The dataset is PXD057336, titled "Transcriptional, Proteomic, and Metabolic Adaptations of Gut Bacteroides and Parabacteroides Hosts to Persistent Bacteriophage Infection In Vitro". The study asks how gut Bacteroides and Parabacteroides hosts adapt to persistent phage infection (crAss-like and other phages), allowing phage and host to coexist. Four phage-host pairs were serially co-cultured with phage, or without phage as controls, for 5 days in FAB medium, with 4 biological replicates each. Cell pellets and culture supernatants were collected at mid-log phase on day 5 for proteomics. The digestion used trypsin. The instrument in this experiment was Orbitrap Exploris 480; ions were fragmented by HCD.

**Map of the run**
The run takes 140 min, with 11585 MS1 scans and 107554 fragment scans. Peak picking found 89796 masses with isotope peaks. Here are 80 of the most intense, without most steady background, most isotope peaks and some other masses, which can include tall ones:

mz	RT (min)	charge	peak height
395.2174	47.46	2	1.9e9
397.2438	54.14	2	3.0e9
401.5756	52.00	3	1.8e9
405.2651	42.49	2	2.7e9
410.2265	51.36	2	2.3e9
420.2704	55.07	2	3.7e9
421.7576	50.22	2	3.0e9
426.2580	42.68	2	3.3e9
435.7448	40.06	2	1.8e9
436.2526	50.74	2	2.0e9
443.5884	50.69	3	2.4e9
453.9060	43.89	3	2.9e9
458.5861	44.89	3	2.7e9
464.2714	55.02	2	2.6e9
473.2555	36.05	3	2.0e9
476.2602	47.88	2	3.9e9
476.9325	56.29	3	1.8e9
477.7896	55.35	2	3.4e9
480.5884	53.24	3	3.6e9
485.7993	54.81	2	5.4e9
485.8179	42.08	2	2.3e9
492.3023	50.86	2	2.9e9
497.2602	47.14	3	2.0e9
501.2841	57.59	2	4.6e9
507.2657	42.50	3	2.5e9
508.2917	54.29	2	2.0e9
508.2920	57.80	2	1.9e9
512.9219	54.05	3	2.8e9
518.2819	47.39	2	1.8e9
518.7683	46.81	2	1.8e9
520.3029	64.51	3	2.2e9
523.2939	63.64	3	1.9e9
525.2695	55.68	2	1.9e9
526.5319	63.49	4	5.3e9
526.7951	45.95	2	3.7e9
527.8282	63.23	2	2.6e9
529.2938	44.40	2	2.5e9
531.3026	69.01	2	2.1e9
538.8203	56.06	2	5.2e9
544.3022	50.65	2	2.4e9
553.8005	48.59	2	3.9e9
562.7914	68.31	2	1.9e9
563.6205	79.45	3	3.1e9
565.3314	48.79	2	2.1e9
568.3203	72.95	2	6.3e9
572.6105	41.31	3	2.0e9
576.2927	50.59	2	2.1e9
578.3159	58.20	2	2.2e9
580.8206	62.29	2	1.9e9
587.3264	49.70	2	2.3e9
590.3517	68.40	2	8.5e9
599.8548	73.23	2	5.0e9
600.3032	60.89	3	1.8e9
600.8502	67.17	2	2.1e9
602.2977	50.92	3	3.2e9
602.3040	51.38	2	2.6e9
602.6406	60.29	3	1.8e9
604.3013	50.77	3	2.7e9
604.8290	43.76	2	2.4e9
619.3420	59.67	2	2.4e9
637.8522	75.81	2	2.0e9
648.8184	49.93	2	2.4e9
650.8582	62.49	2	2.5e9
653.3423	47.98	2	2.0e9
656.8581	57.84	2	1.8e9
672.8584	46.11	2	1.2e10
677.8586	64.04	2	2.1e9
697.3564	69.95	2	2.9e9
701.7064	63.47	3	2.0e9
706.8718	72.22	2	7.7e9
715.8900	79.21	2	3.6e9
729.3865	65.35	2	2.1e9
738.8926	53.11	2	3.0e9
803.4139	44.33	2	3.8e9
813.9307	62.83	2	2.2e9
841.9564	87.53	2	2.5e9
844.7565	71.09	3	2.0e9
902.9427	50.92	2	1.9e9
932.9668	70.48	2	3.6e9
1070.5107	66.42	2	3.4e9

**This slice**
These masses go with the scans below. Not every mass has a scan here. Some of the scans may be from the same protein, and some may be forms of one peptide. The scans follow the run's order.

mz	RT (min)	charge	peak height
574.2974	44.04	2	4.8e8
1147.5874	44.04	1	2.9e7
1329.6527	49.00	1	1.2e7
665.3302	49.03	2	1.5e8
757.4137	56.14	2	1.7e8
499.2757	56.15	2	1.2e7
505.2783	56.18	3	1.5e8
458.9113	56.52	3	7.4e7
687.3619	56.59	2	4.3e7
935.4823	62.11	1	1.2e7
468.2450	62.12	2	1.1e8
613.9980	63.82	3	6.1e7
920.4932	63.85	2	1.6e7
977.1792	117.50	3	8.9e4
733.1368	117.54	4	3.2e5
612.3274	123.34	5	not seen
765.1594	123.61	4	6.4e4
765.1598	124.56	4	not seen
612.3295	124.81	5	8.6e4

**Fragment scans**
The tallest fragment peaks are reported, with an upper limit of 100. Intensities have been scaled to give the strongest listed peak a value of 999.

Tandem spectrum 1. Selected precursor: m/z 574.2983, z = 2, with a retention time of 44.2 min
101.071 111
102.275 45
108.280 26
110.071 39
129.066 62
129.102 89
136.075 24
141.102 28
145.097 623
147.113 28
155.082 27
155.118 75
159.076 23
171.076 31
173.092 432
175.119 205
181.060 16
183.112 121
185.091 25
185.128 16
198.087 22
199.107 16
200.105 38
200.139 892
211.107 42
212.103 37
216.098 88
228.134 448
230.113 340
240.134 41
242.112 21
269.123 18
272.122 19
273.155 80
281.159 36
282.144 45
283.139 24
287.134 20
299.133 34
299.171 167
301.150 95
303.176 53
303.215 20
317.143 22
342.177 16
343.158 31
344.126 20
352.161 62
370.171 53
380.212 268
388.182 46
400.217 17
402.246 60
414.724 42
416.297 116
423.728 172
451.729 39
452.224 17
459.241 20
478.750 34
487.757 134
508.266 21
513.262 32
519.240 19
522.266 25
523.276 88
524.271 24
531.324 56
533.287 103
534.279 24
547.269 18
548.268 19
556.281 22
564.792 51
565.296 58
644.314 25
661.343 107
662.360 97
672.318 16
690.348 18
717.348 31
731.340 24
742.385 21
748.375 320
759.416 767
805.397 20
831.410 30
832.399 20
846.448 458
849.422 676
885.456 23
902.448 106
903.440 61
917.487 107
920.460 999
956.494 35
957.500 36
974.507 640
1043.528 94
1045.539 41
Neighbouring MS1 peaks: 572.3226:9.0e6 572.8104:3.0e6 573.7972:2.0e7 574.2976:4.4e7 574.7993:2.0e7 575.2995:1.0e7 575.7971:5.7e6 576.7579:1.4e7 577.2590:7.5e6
Peaks accounted for:
y1	175.119
y2	303.176
y3	402.246
y4	533.287
y5	661.343
y6	748.375
y7	849.422
y8	920.460
b2	228.134
b3	299.171
b4	400.217
y5-NH3	644.314
y7-H2O	831.410
y7-NH3	832.399
y8-H2O	902.448
y8-NH3	903.440
y8-H2O^2	451.729
y8-NH3^2	452.224
y9-H2O^2	508.266
b2-NH3	211.107
b3-H2O	281.159
b3-NH3	282.144
a2	200.139
prec-H2O^2	565.296
int. AT-CO	145.097
int. AT-H2O	155.082
int. AT	173.092
int. LA	185.128
int. SQ-H2O	198.087
int. SQ	216.098
int. TSQ-H2O	299.133
int. TSQ	317.143
int. ATSQ	388.182
imm(Q)	101.071
Proposed peptide: NLATSQMVQR
Certainty: 99%
Other candidates: none
From: DNA-directed RNA polymerase subunit beta' (rpoC, A0A412Y7M5, Bacteroides intestinalis)

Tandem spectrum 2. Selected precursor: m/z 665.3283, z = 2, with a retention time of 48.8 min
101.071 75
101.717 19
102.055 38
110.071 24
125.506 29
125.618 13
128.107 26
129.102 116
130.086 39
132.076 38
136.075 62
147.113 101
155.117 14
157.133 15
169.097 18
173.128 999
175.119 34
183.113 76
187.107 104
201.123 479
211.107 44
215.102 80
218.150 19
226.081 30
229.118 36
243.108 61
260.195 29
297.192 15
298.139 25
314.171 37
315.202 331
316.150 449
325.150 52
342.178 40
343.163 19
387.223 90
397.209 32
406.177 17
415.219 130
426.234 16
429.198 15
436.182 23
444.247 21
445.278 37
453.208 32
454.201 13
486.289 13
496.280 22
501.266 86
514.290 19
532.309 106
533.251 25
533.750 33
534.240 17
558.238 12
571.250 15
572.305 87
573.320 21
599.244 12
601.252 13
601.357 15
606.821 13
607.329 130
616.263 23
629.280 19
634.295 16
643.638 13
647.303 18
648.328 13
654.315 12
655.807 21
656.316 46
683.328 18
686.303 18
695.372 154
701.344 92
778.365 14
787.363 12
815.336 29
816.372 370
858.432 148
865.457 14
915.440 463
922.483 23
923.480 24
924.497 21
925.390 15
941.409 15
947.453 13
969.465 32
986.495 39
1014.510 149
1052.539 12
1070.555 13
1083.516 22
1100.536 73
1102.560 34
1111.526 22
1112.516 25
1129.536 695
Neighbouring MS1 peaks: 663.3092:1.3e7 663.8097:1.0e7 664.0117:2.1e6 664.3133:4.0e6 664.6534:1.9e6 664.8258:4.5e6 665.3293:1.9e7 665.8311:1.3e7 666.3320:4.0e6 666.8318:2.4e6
Peaks accounted for:
y1	147.113
y2	218.150
y3	315.202
y4	444.247
y5	501.266
y6	572.305
y7	701.344
y8	816.372
y9	915.440
y10	1014.510
y11	1129.536
b2	201.123
b3	316.150
b4	415.219
b5	514.290
b11	1112.516
y1-H2O	129.102
y1-NH3	130.086
y3-H2O	297.192
y4-H2O	426.234
y11-H2O	1111.526
b2-H2O	183.113
b3-H2O	298.139
b4-H2O	397.209
b5-H2O	496.280
a2	173.128
a4	387.223
a5	486.289
int. PA	169.097
int. VD-CO	187.107
int. VD	215.102
int. VDV	314.171
int. DVVD	429.198
imm(E)	102.055
Proposed peptide: TVDVVDEAGEPAK
Certainty: 99%
Other candidates: none
From: DNA-directed RNA polymerase subunit beta' (rpoC, A0A412Y7M5, Bacteroides intestinalis)

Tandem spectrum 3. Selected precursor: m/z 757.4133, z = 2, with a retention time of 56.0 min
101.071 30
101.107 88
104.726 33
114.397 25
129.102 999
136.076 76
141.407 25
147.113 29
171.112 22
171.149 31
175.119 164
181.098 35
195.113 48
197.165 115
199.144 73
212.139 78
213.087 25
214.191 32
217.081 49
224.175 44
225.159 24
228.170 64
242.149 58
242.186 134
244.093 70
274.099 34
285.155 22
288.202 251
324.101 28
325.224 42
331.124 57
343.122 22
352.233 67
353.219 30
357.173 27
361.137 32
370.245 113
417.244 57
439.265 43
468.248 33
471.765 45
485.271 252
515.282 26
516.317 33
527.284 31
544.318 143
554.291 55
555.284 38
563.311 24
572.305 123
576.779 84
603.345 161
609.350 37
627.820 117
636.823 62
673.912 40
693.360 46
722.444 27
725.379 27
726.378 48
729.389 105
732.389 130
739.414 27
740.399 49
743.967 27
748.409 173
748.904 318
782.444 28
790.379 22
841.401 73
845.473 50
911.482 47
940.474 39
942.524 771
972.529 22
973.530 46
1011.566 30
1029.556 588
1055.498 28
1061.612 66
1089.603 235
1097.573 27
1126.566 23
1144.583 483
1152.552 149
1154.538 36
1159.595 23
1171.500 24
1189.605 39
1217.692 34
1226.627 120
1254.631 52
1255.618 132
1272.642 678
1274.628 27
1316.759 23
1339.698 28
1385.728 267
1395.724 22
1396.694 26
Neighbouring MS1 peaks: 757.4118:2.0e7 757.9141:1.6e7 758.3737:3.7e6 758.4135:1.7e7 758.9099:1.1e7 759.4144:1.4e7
Peaks accounted for:
y1	175.119
y2	288.202
y3	417.244
y4	516.317
y5	603.345
y6	732.389
y7	845.473
y8	942.524
y8^2	471.765
y9	1029.556
y9^2	515.282
y10	1144.583
y11	1272.642
y11^2	636.823
y12	1385.728
y12^2	693.360
b2	242.186
b3	370.245
b4	485.271
b5	572.305
b7	782.444
b8	911.482
b10	1097.573
b11	1226.627
b12	1339.698
y10-H2O	1126.566
y11-H2O	1254.631
y11-NH3	1255.618
y11-H2O^2	627.820
b2-H2O	224.175
b2-NH3	225.159
b3-H2O	352.233
b3-NH3	353.219
b4-NH3	468.248
b5-H2O	554.291
a1	101.107
a2	214.191
prec-H2O^2	748.409
prec-NH3^2	748.904
int. ES	217.081
int. IQ	242.149
int. QD	244.093
int. QDS	331.124
imm(Q)	101.071
Proposed peptide: KIQDSPIESVEIR
Certainty: 99%
Other candidates: none
From: DNA-directed RNA polymerase subunit beta' (rpoC, A0A412Y7M5, Bacteroides intestinalis)

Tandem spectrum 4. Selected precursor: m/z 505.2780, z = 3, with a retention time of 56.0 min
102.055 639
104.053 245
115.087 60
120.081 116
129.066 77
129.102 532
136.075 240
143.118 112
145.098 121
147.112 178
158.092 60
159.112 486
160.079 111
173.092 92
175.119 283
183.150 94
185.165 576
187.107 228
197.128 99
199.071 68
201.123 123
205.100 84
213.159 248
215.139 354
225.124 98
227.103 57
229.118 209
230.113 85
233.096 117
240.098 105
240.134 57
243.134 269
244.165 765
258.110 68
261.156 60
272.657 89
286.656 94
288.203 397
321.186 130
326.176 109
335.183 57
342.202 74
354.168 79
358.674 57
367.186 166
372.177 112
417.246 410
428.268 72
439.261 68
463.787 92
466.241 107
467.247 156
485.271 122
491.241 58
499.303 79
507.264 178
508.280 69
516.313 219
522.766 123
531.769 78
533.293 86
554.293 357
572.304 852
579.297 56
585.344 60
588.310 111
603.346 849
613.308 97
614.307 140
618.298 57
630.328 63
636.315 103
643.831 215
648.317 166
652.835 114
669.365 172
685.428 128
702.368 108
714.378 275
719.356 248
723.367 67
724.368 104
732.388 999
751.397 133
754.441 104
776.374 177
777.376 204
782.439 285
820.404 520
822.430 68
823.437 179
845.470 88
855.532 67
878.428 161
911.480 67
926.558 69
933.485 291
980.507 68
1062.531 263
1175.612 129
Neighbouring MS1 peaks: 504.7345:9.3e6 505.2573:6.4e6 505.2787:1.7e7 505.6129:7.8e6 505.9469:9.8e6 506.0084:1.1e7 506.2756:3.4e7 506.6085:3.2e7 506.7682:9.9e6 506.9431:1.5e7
Same neutral mass as scan 3, at another charge and at about the same time. Shared peaks include that scan's b8, y1, y2, y3, y4, y5, y6 and y7.
Peaks accounted for:
y1	175.119
y2	288.203
y3	417.246
y4	516.313
y5	603.346
y6	732.388
y7	845.470
b4	485.271
b5	572.304
b5^2	286.656
b6	669.365
b6^2	335.183
b7	782.439
b8	911.480
y1-NH3	158.092
y6-H2O	714.378
b5-H2O	554.293
b6-H2O^2	326.176
b9-H2O	980.507
a7	754.441
imm(E)	102.055
Proposed peptide: KIQDSPIESVEIR
Certainty: 99%
Other candidates: none
From: DNA-directed RNA polymerase subunit beta' (rpoC, A0A412Y7M5, Bacteroides intestinalis)
Likely also present: IVELELTADEKEK [z=3] - y1 147.112, b2 213.159, b3 342.202, y4 533.293, y5 648.317, y6 719.356, y7 820.404, y8 933.485, y9 1062.531, y10 1175.612

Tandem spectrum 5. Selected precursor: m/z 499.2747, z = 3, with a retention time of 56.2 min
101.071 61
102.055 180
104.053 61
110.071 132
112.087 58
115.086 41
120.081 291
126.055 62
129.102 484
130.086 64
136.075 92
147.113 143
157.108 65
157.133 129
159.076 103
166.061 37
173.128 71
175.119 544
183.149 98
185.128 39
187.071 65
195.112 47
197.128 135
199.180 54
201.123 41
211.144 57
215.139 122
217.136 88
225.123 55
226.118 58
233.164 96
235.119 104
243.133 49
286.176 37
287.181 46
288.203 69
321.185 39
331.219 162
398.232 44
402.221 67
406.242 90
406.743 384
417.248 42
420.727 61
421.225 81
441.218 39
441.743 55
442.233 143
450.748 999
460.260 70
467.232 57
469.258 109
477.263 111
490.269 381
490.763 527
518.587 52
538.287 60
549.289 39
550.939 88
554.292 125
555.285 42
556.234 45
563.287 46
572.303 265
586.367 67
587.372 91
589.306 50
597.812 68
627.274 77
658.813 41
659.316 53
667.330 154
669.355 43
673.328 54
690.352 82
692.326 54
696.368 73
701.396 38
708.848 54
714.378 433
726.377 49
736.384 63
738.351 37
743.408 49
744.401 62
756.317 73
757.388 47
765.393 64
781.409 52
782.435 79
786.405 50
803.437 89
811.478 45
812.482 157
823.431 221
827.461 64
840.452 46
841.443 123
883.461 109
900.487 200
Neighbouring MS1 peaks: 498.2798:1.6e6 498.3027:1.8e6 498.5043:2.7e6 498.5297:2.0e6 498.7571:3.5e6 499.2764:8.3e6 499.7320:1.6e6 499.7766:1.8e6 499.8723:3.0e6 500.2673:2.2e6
Compared with scan 3, the neutral mass is about 18.01 Da lighter. The peaks in common include scan 3's b5, b7, y1, y2 and y3. Moved by the same mass: that scan's y6 to 714.378, y7 to 827.461.
Peaks accounted for:
y1	175.119
y2	288.203
y3	417.248
y6	714.378
y7	827.461
b5	572.303
b6	669.355
b7	782.435
y1-H2O	157.108
y6-H2O	696.368
b5-H2O	554.292
imm(Q)	101.071
imm(E)	102.055
imm(R-NH3)	112.087
Proposed peptide: KIQDSPIES[Dehydrated]VEIR
Certainty: 50%
Other candidates: KIQDSPIE[Dehydrated]SVEIR, 35%
From: DNA-directed RNA polymerase subunit beta' (rpoC, A0A412Y7M5, Bacteroides intestinalis)

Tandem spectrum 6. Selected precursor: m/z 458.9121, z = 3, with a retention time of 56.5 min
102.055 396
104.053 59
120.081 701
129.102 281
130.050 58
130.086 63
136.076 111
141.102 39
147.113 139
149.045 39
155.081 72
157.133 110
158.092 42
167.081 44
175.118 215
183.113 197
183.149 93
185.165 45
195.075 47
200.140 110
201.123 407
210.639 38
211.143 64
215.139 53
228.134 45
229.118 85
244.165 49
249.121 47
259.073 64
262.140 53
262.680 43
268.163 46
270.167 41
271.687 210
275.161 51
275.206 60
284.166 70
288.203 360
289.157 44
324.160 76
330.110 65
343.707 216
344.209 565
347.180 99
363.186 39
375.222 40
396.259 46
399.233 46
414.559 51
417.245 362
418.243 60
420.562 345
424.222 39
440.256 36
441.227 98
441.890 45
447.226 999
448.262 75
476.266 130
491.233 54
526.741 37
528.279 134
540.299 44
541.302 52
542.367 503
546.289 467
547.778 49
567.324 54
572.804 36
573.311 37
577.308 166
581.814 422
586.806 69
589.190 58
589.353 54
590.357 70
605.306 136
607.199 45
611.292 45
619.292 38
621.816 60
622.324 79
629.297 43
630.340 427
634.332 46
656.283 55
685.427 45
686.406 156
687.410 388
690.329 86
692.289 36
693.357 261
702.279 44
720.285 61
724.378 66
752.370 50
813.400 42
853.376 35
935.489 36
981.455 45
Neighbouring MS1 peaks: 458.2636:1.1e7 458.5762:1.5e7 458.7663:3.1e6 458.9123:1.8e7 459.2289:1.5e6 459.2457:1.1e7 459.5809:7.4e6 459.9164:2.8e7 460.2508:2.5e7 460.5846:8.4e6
Peaks accounted for:
y1	175.118
y2	288.203
y3	417.245
y4	546.289
y5	693.357
y5^2	347.180
y7	935.489
y9^2	581.814
y10^2	630.340
y10^3	420.562
y1-NH3	158.092
y3-H2O	399.233
y4-H2O	528.279
y9-H2O^2	572.804
b2-NH3	195.075
int. PARLE	567.324
imm(E)	102.055
imm(F)	120.081
y9-H2O^2+i	573.311
Proposed peptide: NPARLEFEELR with an M+1 precursor
Certainty: 99%
Other candidates: none
From: DNA-directed RNA polymerase subunit beta' (rpoC, A0A412Y7M5, Bacteroides intestinalis)

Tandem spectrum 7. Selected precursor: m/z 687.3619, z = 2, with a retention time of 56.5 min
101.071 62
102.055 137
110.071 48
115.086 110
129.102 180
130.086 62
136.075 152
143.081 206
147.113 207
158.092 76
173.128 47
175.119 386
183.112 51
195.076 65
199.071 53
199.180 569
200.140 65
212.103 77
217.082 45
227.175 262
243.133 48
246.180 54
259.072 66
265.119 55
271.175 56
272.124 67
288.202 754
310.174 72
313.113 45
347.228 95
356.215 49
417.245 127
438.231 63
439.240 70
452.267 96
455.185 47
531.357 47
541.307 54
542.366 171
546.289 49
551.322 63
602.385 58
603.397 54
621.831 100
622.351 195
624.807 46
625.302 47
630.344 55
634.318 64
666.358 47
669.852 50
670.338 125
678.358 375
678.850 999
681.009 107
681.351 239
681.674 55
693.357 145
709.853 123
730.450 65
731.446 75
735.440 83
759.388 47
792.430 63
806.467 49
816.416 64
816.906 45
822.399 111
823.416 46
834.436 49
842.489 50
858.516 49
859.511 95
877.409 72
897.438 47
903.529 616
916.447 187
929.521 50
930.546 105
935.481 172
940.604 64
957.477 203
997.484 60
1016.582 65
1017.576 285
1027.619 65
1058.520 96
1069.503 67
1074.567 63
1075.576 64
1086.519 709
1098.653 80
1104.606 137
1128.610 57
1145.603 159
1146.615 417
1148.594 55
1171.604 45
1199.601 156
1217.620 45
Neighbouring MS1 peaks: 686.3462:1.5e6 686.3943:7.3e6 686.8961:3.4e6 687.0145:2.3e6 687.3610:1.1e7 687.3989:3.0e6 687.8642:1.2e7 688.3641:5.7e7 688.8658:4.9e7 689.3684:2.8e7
Peaks accounted for:
y1	175.119
y2	288.202
y3	417.245
y4	546.289
y5	693.357
y6	822.399
y7	935.481
y10^2	630.344
b2	212.103
b4	439.240
b8	957.477
b9	1086.519
b10	1199.601
y1-NH3	158.092
y2-NH3	271.175
y9-NH3	1145.603
y10-NH3^2	621.831
b2-NH3	195.076
b9-NH3	1069.503
a9	1058.520
a10	1171.604
prec-H2O^2	678.358
prec-NH3^2	678.850
imm(E)	102.055
Proposed peptide: NPARLEFEELR
Certainty: 99%
Other candidates: none
From: DNA-directed RNA polymerase subunit beta' (rpoC, A0A412Y7M5, Bacteroides intestinalis)

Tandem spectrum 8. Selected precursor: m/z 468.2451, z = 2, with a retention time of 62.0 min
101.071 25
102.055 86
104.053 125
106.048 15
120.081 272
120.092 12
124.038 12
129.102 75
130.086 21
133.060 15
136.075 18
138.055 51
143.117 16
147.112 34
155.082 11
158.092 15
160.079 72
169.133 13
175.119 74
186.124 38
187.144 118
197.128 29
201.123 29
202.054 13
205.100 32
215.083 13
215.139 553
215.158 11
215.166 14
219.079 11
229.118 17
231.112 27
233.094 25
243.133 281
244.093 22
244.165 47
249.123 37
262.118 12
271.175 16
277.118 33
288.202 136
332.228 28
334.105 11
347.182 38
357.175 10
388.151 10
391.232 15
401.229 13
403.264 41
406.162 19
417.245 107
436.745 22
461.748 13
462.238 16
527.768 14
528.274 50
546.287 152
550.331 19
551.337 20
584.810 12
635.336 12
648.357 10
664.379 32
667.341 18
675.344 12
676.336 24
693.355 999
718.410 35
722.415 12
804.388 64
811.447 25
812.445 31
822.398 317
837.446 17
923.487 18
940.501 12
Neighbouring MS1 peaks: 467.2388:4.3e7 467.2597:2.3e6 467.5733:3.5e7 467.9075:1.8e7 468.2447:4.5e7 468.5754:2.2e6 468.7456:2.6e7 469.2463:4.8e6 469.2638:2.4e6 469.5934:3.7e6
Against scan 7, the neutral mass is about 438.23 Da lighter. The peaks in common include that scan's y1, y2, y3, y4, y5 and y6.
Peaks accounted for:
y1	175.119
y2	288.202
y3	417.245
y4	546.287
y5	693.355
y5^2	347.182
y6	822.398
b2	243.133
y1-NH3	158.092
y2-NH3	271.175
y4-H2O	528.274
y5-H2O	675.344
y6-H2O	804.388
a2	215.139
int. EF-CO	249.123
int. EF	277.118
int. EFE-H2O	388.151
int. EFE	406.162
imm(E)	102.055
imm(F)	120.081
Proposed peptide: LEFEELR
Certainty: 95%
Other candidates: none
From: DNA-directed RNA polymerase subunit beta' (rpoC, A0A412Y7M5, Bacteroides intestinalis)
Likely also present: MTIDQFNFAGKK [z=3] - y1 147.112, b2 233.094, y3 332.228, y4 403.264, y5 550.331, y6 664.379, y7 811.447

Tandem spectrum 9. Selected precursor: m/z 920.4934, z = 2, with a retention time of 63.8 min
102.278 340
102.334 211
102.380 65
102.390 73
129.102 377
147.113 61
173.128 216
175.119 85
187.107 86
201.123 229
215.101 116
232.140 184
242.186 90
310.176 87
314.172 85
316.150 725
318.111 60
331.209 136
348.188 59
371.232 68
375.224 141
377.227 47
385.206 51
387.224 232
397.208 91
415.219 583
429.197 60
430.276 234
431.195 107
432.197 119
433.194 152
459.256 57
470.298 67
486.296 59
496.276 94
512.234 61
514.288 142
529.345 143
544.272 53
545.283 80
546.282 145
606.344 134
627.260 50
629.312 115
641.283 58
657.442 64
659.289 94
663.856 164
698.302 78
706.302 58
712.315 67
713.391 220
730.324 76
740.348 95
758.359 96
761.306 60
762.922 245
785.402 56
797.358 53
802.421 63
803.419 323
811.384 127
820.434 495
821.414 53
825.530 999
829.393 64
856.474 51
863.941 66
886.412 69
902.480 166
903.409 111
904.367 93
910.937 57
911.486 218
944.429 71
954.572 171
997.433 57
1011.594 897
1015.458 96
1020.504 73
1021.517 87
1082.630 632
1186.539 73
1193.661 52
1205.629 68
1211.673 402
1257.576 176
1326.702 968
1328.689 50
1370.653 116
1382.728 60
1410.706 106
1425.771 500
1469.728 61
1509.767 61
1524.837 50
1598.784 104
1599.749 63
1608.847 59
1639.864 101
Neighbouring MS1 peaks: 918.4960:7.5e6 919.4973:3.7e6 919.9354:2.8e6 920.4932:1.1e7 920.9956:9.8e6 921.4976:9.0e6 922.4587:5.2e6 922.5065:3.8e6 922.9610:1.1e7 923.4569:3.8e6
Compared with scan 2, this peptide measures about 510.33 Da heavier. Recurring here: that scan's b2, b3, b4 and b5. Shifted by that mass: scan 2's y1 to 657.442 (y6 here), y3 to 825.530 (y8 here), y4 to 954.572 (y9 here), y5 to 1011.594 (y10 here), y6 to 1082.630 (y11 here).
Peaks accounted for:
y1	175.119
y2	232.140
y3	331.209
y4	430.276
y5	529.345
y6	657.442
y8	825.530
y9	954.572
y10	1011.594
y11	1082.630
y12	1211.673
y12^2	606.344
y13	1326.702
y13^2	663.856
y14	1425.771
y14^2	713.391
y15	1524.837
y15^2	762.922
y16	1639.864
y16^2	820.434
b2	201.123
b3	316.150
b4	415.219
b5	514.288
b6	629.312
b7	758.359
b8	829.393
b9	886.412
b10	1015.458
b14	1410.706
b15	1509.767
b16	1608.847
y12-H2O	1193.661
b4-H2O	397.208
b5-H2O	496.276
b7-H2O	740.348
b8-H2O	811.384
a2	173.128
a4	387.224
prec-H2O^2	911.486
int. VD-CO	187.107
int. VD	215.101
int. VDV	314.172
int. DVVD	429.197
Proposed peptide: TVDVVDEAGEPAKVVVGR
Certainty: 99%
Other candidates: none
From: DNA-directed RNA polymerase subunit beta' (rpoC, A0A412Y7M5, Bacteroides intestinalis)

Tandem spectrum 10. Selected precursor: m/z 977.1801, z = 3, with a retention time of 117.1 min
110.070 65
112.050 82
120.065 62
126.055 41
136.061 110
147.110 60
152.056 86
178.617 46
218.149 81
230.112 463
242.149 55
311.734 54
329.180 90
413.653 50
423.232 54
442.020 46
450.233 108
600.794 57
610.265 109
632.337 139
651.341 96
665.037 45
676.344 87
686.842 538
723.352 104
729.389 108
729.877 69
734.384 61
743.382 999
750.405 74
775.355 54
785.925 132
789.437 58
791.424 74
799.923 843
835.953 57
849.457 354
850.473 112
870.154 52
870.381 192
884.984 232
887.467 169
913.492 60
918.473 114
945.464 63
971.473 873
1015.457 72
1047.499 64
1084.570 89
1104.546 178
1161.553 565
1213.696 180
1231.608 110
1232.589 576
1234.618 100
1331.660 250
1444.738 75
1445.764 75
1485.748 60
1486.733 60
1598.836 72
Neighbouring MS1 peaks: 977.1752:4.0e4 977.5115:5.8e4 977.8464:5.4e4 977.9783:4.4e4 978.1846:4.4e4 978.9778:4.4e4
Peaks accounted for:
y1	147.110
y2	218.149
y6	676.344
y7	789.437
y8	918.473
y9	1047.499
y10	1104.546
y11	1161.553
y12	1232.589
y13	1331.660
y14	1444.738
b4	423.232
b6	651.341
b7	750.405
b8	887.467
b13^2	686.842
b14	1485.748
b14^2	743.382
b15	1598.836
b15^2	799.923
b16^2	849.457
b17^2	884.984
b18^2	913.492
b14-H2O^2	734.384
imm(H)	110.070
Proposed peptide: VSVHDIVHPTTGELLVAGGEEITEEVAK
Certainty: 99%
Other candidates: none
From: DNA-directed RNA polymerase subunit beta' (rpoC, A0A412Y7M5, Bacteroides intestinalis)

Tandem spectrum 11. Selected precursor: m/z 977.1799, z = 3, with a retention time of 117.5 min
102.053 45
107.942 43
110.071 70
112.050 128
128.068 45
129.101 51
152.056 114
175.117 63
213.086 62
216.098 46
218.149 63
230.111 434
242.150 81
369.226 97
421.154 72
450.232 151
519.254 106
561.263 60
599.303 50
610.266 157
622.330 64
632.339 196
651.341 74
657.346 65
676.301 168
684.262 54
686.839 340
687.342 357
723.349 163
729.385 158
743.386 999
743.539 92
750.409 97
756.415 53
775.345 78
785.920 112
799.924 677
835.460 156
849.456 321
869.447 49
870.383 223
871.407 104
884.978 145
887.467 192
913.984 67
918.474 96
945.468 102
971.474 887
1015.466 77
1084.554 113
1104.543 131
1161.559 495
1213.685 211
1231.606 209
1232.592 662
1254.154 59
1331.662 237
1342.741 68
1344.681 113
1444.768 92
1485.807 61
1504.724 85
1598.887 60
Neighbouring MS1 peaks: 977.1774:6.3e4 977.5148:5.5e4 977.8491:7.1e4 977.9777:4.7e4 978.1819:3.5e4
The same precursor as scan 10 and at about the same time. The peaks in common include scan 10's b16^2, b17^2, y2, y8, y10, y11, y12 and y13.
Peaks accounted for:
y2	218.149
y8	918.474
y10	1104.543
y11	1161.559
y12	1232.592
y13	1331.662
y24^2	1254.154
b6	651.341
b7	750.409
b8	887.467
b12^2	622.330
b13^2	686.839
b14^2	743.386
b15^2	799.924
b16^2	849.456
b17^2	884.978
y1-H2O	129.101
b8-H2O	869.447
int. PTTGEL	599.303
imm(E)	102.053
imm(H)	110.071
b13^2+i	687.342
Proposed peptide: VSVHDIVHPTTGELLVAGGEEITEEVAK
Certainty: 90%
Other candidates: none
From: DNA-directed RNA polymerase subunit beta' (rpoC, A0A412Y7M5, Bacteroides intestinalis)

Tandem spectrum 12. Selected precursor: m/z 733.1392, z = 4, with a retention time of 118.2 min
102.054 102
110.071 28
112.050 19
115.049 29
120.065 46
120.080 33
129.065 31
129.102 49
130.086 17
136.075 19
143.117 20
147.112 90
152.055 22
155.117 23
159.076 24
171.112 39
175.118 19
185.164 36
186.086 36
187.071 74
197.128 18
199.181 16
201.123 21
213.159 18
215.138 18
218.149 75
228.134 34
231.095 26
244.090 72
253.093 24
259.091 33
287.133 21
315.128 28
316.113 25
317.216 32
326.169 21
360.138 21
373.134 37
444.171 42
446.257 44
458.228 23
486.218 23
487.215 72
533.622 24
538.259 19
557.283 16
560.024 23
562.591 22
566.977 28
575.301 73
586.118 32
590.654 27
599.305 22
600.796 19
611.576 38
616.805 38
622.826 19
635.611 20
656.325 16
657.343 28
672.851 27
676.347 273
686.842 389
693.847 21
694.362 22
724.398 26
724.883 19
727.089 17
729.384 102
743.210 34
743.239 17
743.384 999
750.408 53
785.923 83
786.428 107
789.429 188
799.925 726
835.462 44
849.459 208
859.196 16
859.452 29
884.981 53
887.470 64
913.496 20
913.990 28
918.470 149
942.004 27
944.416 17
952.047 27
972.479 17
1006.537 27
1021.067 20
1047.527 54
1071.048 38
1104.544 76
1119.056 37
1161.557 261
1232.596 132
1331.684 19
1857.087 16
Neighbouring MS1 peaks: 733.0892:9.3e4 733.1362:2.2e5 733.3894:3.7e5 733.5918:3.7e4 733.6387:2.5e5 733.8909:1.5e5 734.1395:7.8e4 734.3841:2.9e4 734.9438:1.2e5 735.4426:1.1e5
Same neutral mass as scan 10, in a different charge state. Recurring here: that scan's y2, y6, y7, y8, y10, y11, y12 and y13.
Peaks accounted for:
y1	147.112
y2	218.149
y3	317.216
y4	446.257
y5	575.301
y6	676.347
y7	789.429
y8	918.470
y9	1047.527
y10	1104.544
y11	1161.557
y12	1232.596
y12^2	616.805
y13	1331.684
b5	538.259
b7	750.408
b8	887.470
b13^2	686.842
b13^3	458.228
b14^2	743.384
b15^2	799.925
b15^3	533.622
b16^2	849.459
b17^2	884.981
b18^2	913.496
b19^2	942.004
b20^2	1006.537
b21^2	1071.048
y1-H2O	129.102
y1-NH3	130.086
y2-NH3	201.123
y5-H2O	557.283
int. GG	115.049
int. AG	129.065
int. VA-CO	143.117
int. TG	159.076
int. VA	171.112
int. IV-CO	185.164
int. AGG	186.086
int. GE	187.071
int. IT-H2O	197.128
int. IV	213.159
int. IT	215.138
int. VAG	228.134
int. TE	231.095
int. GGE	244.090
int. HD	253.093
int. EE	259.091
int. AGGE	315.128
int. GEE	316.113
int. TEE	360.138
int. GGEE	373.134
int. PTTGE	486.218
int. PTTGEL	599.305
imm(E)	102.054
imm(H)	110.071
b18^2+i	913.990
Proposed peptide: VSVHDIVHPTTGELLVAGGEEITEEVAK
Certainty: 90%
Other candidates: none
From: DNA-directed RNA polymerase subunit beta' (rpoC, A0A412Y7M5, Bacteroides intestinalis)

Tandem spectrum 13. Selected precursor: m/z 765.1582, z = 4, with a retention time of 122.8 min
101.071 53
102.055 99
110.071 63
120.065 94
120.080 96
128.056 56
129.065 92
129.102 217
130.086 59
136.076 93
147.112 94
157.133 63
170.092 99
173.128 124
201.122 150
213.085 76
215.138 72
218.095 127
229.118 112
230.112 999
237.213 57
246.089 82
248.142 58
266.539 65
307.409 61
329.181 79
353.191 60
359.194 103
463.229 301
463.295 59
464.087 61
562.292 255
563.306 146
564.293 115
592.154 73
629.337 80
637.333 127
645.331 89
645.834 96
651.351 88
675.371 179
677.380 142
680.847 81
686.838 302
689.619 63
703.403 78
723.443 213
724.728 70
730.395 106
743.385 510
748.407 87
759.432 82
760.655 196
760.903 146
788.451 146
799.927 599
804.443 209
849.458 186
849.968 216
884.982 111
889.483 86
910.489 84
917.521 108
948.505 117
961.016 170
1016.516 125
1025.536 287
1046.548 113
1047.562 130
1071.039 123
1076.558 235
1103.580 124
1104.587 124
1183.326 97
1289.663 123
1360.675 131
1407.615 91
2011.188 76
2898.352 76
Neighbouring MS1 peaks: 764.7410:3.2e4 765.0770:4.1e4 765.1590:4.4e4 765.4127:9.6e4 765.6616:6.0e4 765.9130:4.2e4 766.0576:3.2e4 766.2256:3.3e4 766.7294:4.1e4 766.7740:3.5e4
Compared with scan 12, this peptide measures about 128.08 Da heavier. Shared peaks include that scan's b13^2, b14^2, b15^2, b16^2, b17^2, b21^2 and y1. Shifted by that mass, divided by the ion's charge: that scan's y7 to 917.521 (y8 here), y12 to 1360.675 (y13 here), y12^2 to 680.847 (y13^2 here).
Peaks accounted for:
y1	147.112
y6	703.403
y7	804.443
y8	917.521
y12	1289.663
y12^2	645.331
y13	1360.675
y13^2	680.847
y14^2	730.395
b6	651.351
b13^2	686.838
b14^2	743.385
b15^2	799.927
b16^2	849.458
b17^2	884.982
b21^2	1071.039
y1-H2O	129.102
y1-NH3	130.086
prec-H2O^4	760.655
prec-NH3^4	760.903
imm(E)	102.055
imm(H)	110.071
y12^2+i	645.834
Proposed peptide: VSVHDIVHPTTGELLVAGGEEITEEVAKK
Certainty: 90%
Other candidates: none
From: DNA-directed RNA polymerase subunit beta' (rpoC, A0A412Y7M5, Bacteroides intestinalis)

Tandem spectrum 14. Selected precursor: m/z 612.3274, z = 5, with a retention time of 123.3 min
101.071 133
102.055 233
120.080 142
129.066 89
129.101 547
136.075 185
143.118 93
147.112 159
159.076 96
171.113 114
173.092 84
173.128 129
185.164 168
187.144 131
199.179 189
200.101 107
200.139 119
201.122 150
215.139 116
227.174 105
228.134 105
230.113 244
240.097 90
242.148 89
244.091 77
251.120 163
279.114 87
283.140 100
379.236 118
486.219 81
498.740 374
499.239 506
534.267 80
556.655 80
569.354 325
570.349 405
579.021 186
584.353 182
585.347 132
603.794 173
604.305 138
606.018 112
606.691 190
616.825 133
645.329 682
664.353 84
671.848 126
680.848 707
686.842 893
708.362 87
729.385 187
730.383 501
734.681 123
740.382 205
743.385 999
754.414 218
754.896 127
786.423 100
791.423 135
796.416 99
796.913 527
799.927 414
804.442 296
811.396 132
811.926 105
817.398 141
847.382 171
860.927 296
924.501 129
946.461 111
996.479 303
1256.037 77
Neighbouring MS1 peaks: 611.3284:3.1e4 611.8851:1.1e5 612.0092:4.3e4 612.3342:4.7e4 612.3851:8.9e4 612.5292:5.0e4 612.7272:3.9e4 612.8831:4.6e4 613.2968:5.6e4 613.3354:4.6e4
The same neutral mass as scan 13, at another charge. Recurring here: that scan's b13^2, b14^2, b15^2, y1, y7, y12^2, y13^2 and y14^2.
Peaks accounted for:
y1	147.112
y7	804.442
y11^2	616.825
y12^2	645.329
y13^2	680.848
y14^2	730.383
b13^2	686.842
b14^2	743.385
b15^2	799.927
y1-H2O	129.101
y13-H2O^2	671.848
int. VAG	228.134
int. GGE	244.091
int. PTTGE	486.219
imm(E)	102.055
Proposed peptide: VSVHDIVHPTTGELLVAGGEEITEEVAKK
Certainty: 90%
Other candidates: none
From: DNA-directed RNA polymerase subunit beta' (rpoC, A0A412Y7M5, Bacteroides intestinalis)

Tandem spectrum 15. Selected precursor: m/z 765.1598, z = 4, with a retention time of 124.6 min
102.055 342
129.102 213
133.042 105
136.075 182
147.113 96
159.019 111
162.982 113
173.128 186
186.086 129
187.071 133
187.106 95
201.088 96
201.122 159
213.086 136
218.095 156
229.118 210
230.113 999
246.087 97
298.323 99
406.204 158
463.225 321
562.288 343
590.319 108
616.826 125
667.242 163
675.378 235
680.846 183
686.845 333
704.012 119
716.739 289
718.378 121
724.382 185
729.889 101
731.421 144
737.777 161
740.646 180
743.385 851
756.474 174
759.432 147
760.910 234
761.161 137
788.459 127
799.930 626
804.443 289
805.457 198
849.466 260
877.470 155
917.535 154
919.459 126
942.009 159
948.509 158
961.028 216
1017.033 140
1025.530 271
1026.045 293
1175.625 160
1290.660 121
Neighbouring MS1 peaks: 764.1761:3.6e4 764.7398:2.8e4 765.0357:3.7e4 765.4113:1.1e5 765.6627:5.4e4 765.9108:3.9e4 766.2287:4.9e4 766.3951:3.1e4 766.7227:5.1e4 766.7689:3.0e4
The same precursor as scan 13, but 2 min later. Recurring here: that scan's b13^2, b14^2, b15^2, b16^2, y1, y7, y8 and y13^2.
Peaks accounted for:
y1	147.113
y7	804.443
y8	917.535
y10	1175.625
y11^2	616.826
y13^2	680.846
y21^3	724.382
b2	187.106
b13^2	686.845
b14^2	743.385
b15^2	799.930
b16^2	849.466
b17^3	590.319
b19^2	942.009
y1-H2O	129.102
prec-NH3^4	760.910
int. AGG	186.086
imm(E)	102.055
prec-NH3^4+i	761.161
Proposed peptide: VSVHDIVHPTTGELLVAGGEEITEEVAKK
Certainty: 90%
Other candidates: none
From: DNA-directed RNA polymerase subunit beta' (rpoC, A0A412Y7M5, Bacteroides intestinalis)

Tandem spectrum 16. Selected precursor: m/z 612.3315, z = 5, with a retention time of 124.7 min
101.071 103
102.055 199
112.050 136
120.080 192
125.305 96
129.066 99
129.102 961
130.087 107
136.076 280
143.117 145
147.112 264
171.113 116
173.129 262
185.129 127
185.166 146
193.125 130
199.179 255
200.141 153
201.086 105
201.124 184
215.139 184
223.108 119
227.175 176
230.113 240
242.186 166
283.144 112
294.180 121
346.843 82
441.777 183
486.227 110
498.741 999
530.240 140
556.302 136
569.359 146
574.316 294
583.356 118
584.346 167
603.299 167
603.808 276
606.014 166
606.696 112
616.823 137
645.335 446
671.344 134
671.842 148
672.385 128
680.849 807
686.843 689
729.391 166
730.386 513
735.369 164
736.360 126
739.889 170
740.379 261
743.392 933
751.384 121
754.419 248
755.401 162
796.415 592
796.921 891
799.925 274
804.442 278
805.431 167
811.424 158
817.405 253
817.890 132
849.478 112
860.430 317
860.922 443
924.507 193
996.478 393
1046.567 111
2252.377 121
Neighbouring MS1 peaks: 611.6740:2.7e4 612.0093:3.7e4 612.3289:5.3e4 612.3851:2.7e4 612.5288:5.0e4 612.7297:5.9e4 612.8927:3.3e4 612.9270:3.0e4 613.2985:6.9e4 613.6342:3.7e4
Same neutral mass as scan 15, at another charge and at about the same time. Shared peaks include scan 15's b13^2, b14^2, b15^2, b16^2, y1, y7, y11^2 and y13^2.
Peaks accounted for:
y1	147.112
y7	804.442
y9	1046.567
y11^2	616.823
y12^2	645.335
y13^2	680.849
y14^2	730.386
b13^2	686.843
b14^2	743.392
b15^2	799.925
b16^2	849.478
b20^3	671.344
y1-H2O	129.102
y1-NH3	130.087
y13-H2O^2	671.842
imm(E)	102.055
Proposed peptide: VSVHDIVHPTTGELLVAGGEEITEEVAKK
Certainty: 90%
Other candidates: none
From: DNA-directed RNA polymerase subunit beta' (rpoC, A0A412Y7M5, Bacteroides intestinalis)

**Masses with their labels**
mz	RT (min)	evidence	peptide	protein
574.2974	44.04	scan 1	NLATSQMVQR	rpoC
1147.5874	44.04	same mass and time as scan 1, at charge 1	NLATSQMVQR	rpoC
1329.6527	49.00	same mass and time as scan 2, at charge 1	TVDVVDEAGEPAK	rpoC
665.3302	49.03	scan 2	TVDVVDEAGEPAK	rpoC
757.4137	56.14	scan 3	KIQDSPIESVEIR	rpoC
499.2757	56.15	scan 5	KIQDSPIES[Dehydrated]VEIR (site uncertain)	rpoC
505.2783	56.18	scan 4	KIQDSPIESVEIR	rpoC
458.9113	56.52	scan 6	NPARLEFEELR with an M+1 precursor	rpoC
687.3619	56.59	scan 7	NPARLEFEELR	rpoC
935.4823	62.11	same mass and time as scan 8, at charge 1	LEFEELR	rpoC
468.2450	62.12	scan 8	LEFEELR	rpoC
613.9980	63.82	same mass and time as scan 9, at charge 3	TVDVVDEAGEPAKVVVGR	rpoC
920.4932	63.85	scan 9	TVDVVDEAGEPAKVVVGR	rpoC
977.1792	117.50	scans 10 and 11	VSVHDIVHPTTGELLVAGGEEITEEVAK	rpoC
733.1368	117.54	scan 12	VSVHDIVHPTTGELLVAGGEEITEEVAK	rpoC
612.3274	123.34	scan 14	VSVHDIVHPTTGELLVAGGEEITEEVAKK	rpoC
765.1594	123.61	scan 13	VSVHDIVHPTTGELLVAGGEEITEEVAKK	rpoC
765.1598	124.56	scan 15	VSVHDIVHPTTGELLVAGGEEITEEVAKK	rpoC
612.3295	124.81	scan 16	VSVHDIVHPTTGELLVAGGEEITEEVAKK	rpoC

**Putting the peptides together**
- Scans 1, 2, 3, 4, 5, 6, 7, 8, 9, 10, 11, 12, 13, 14, 15 and 16: 8 peptides of DNA-directed RNA polymerase subunit beta' (rpoC, A0A412Y7M5, Bacteroides intestinalis). These scans cover residues 844-884, 903-912 and 955-983 of its 1430 residues.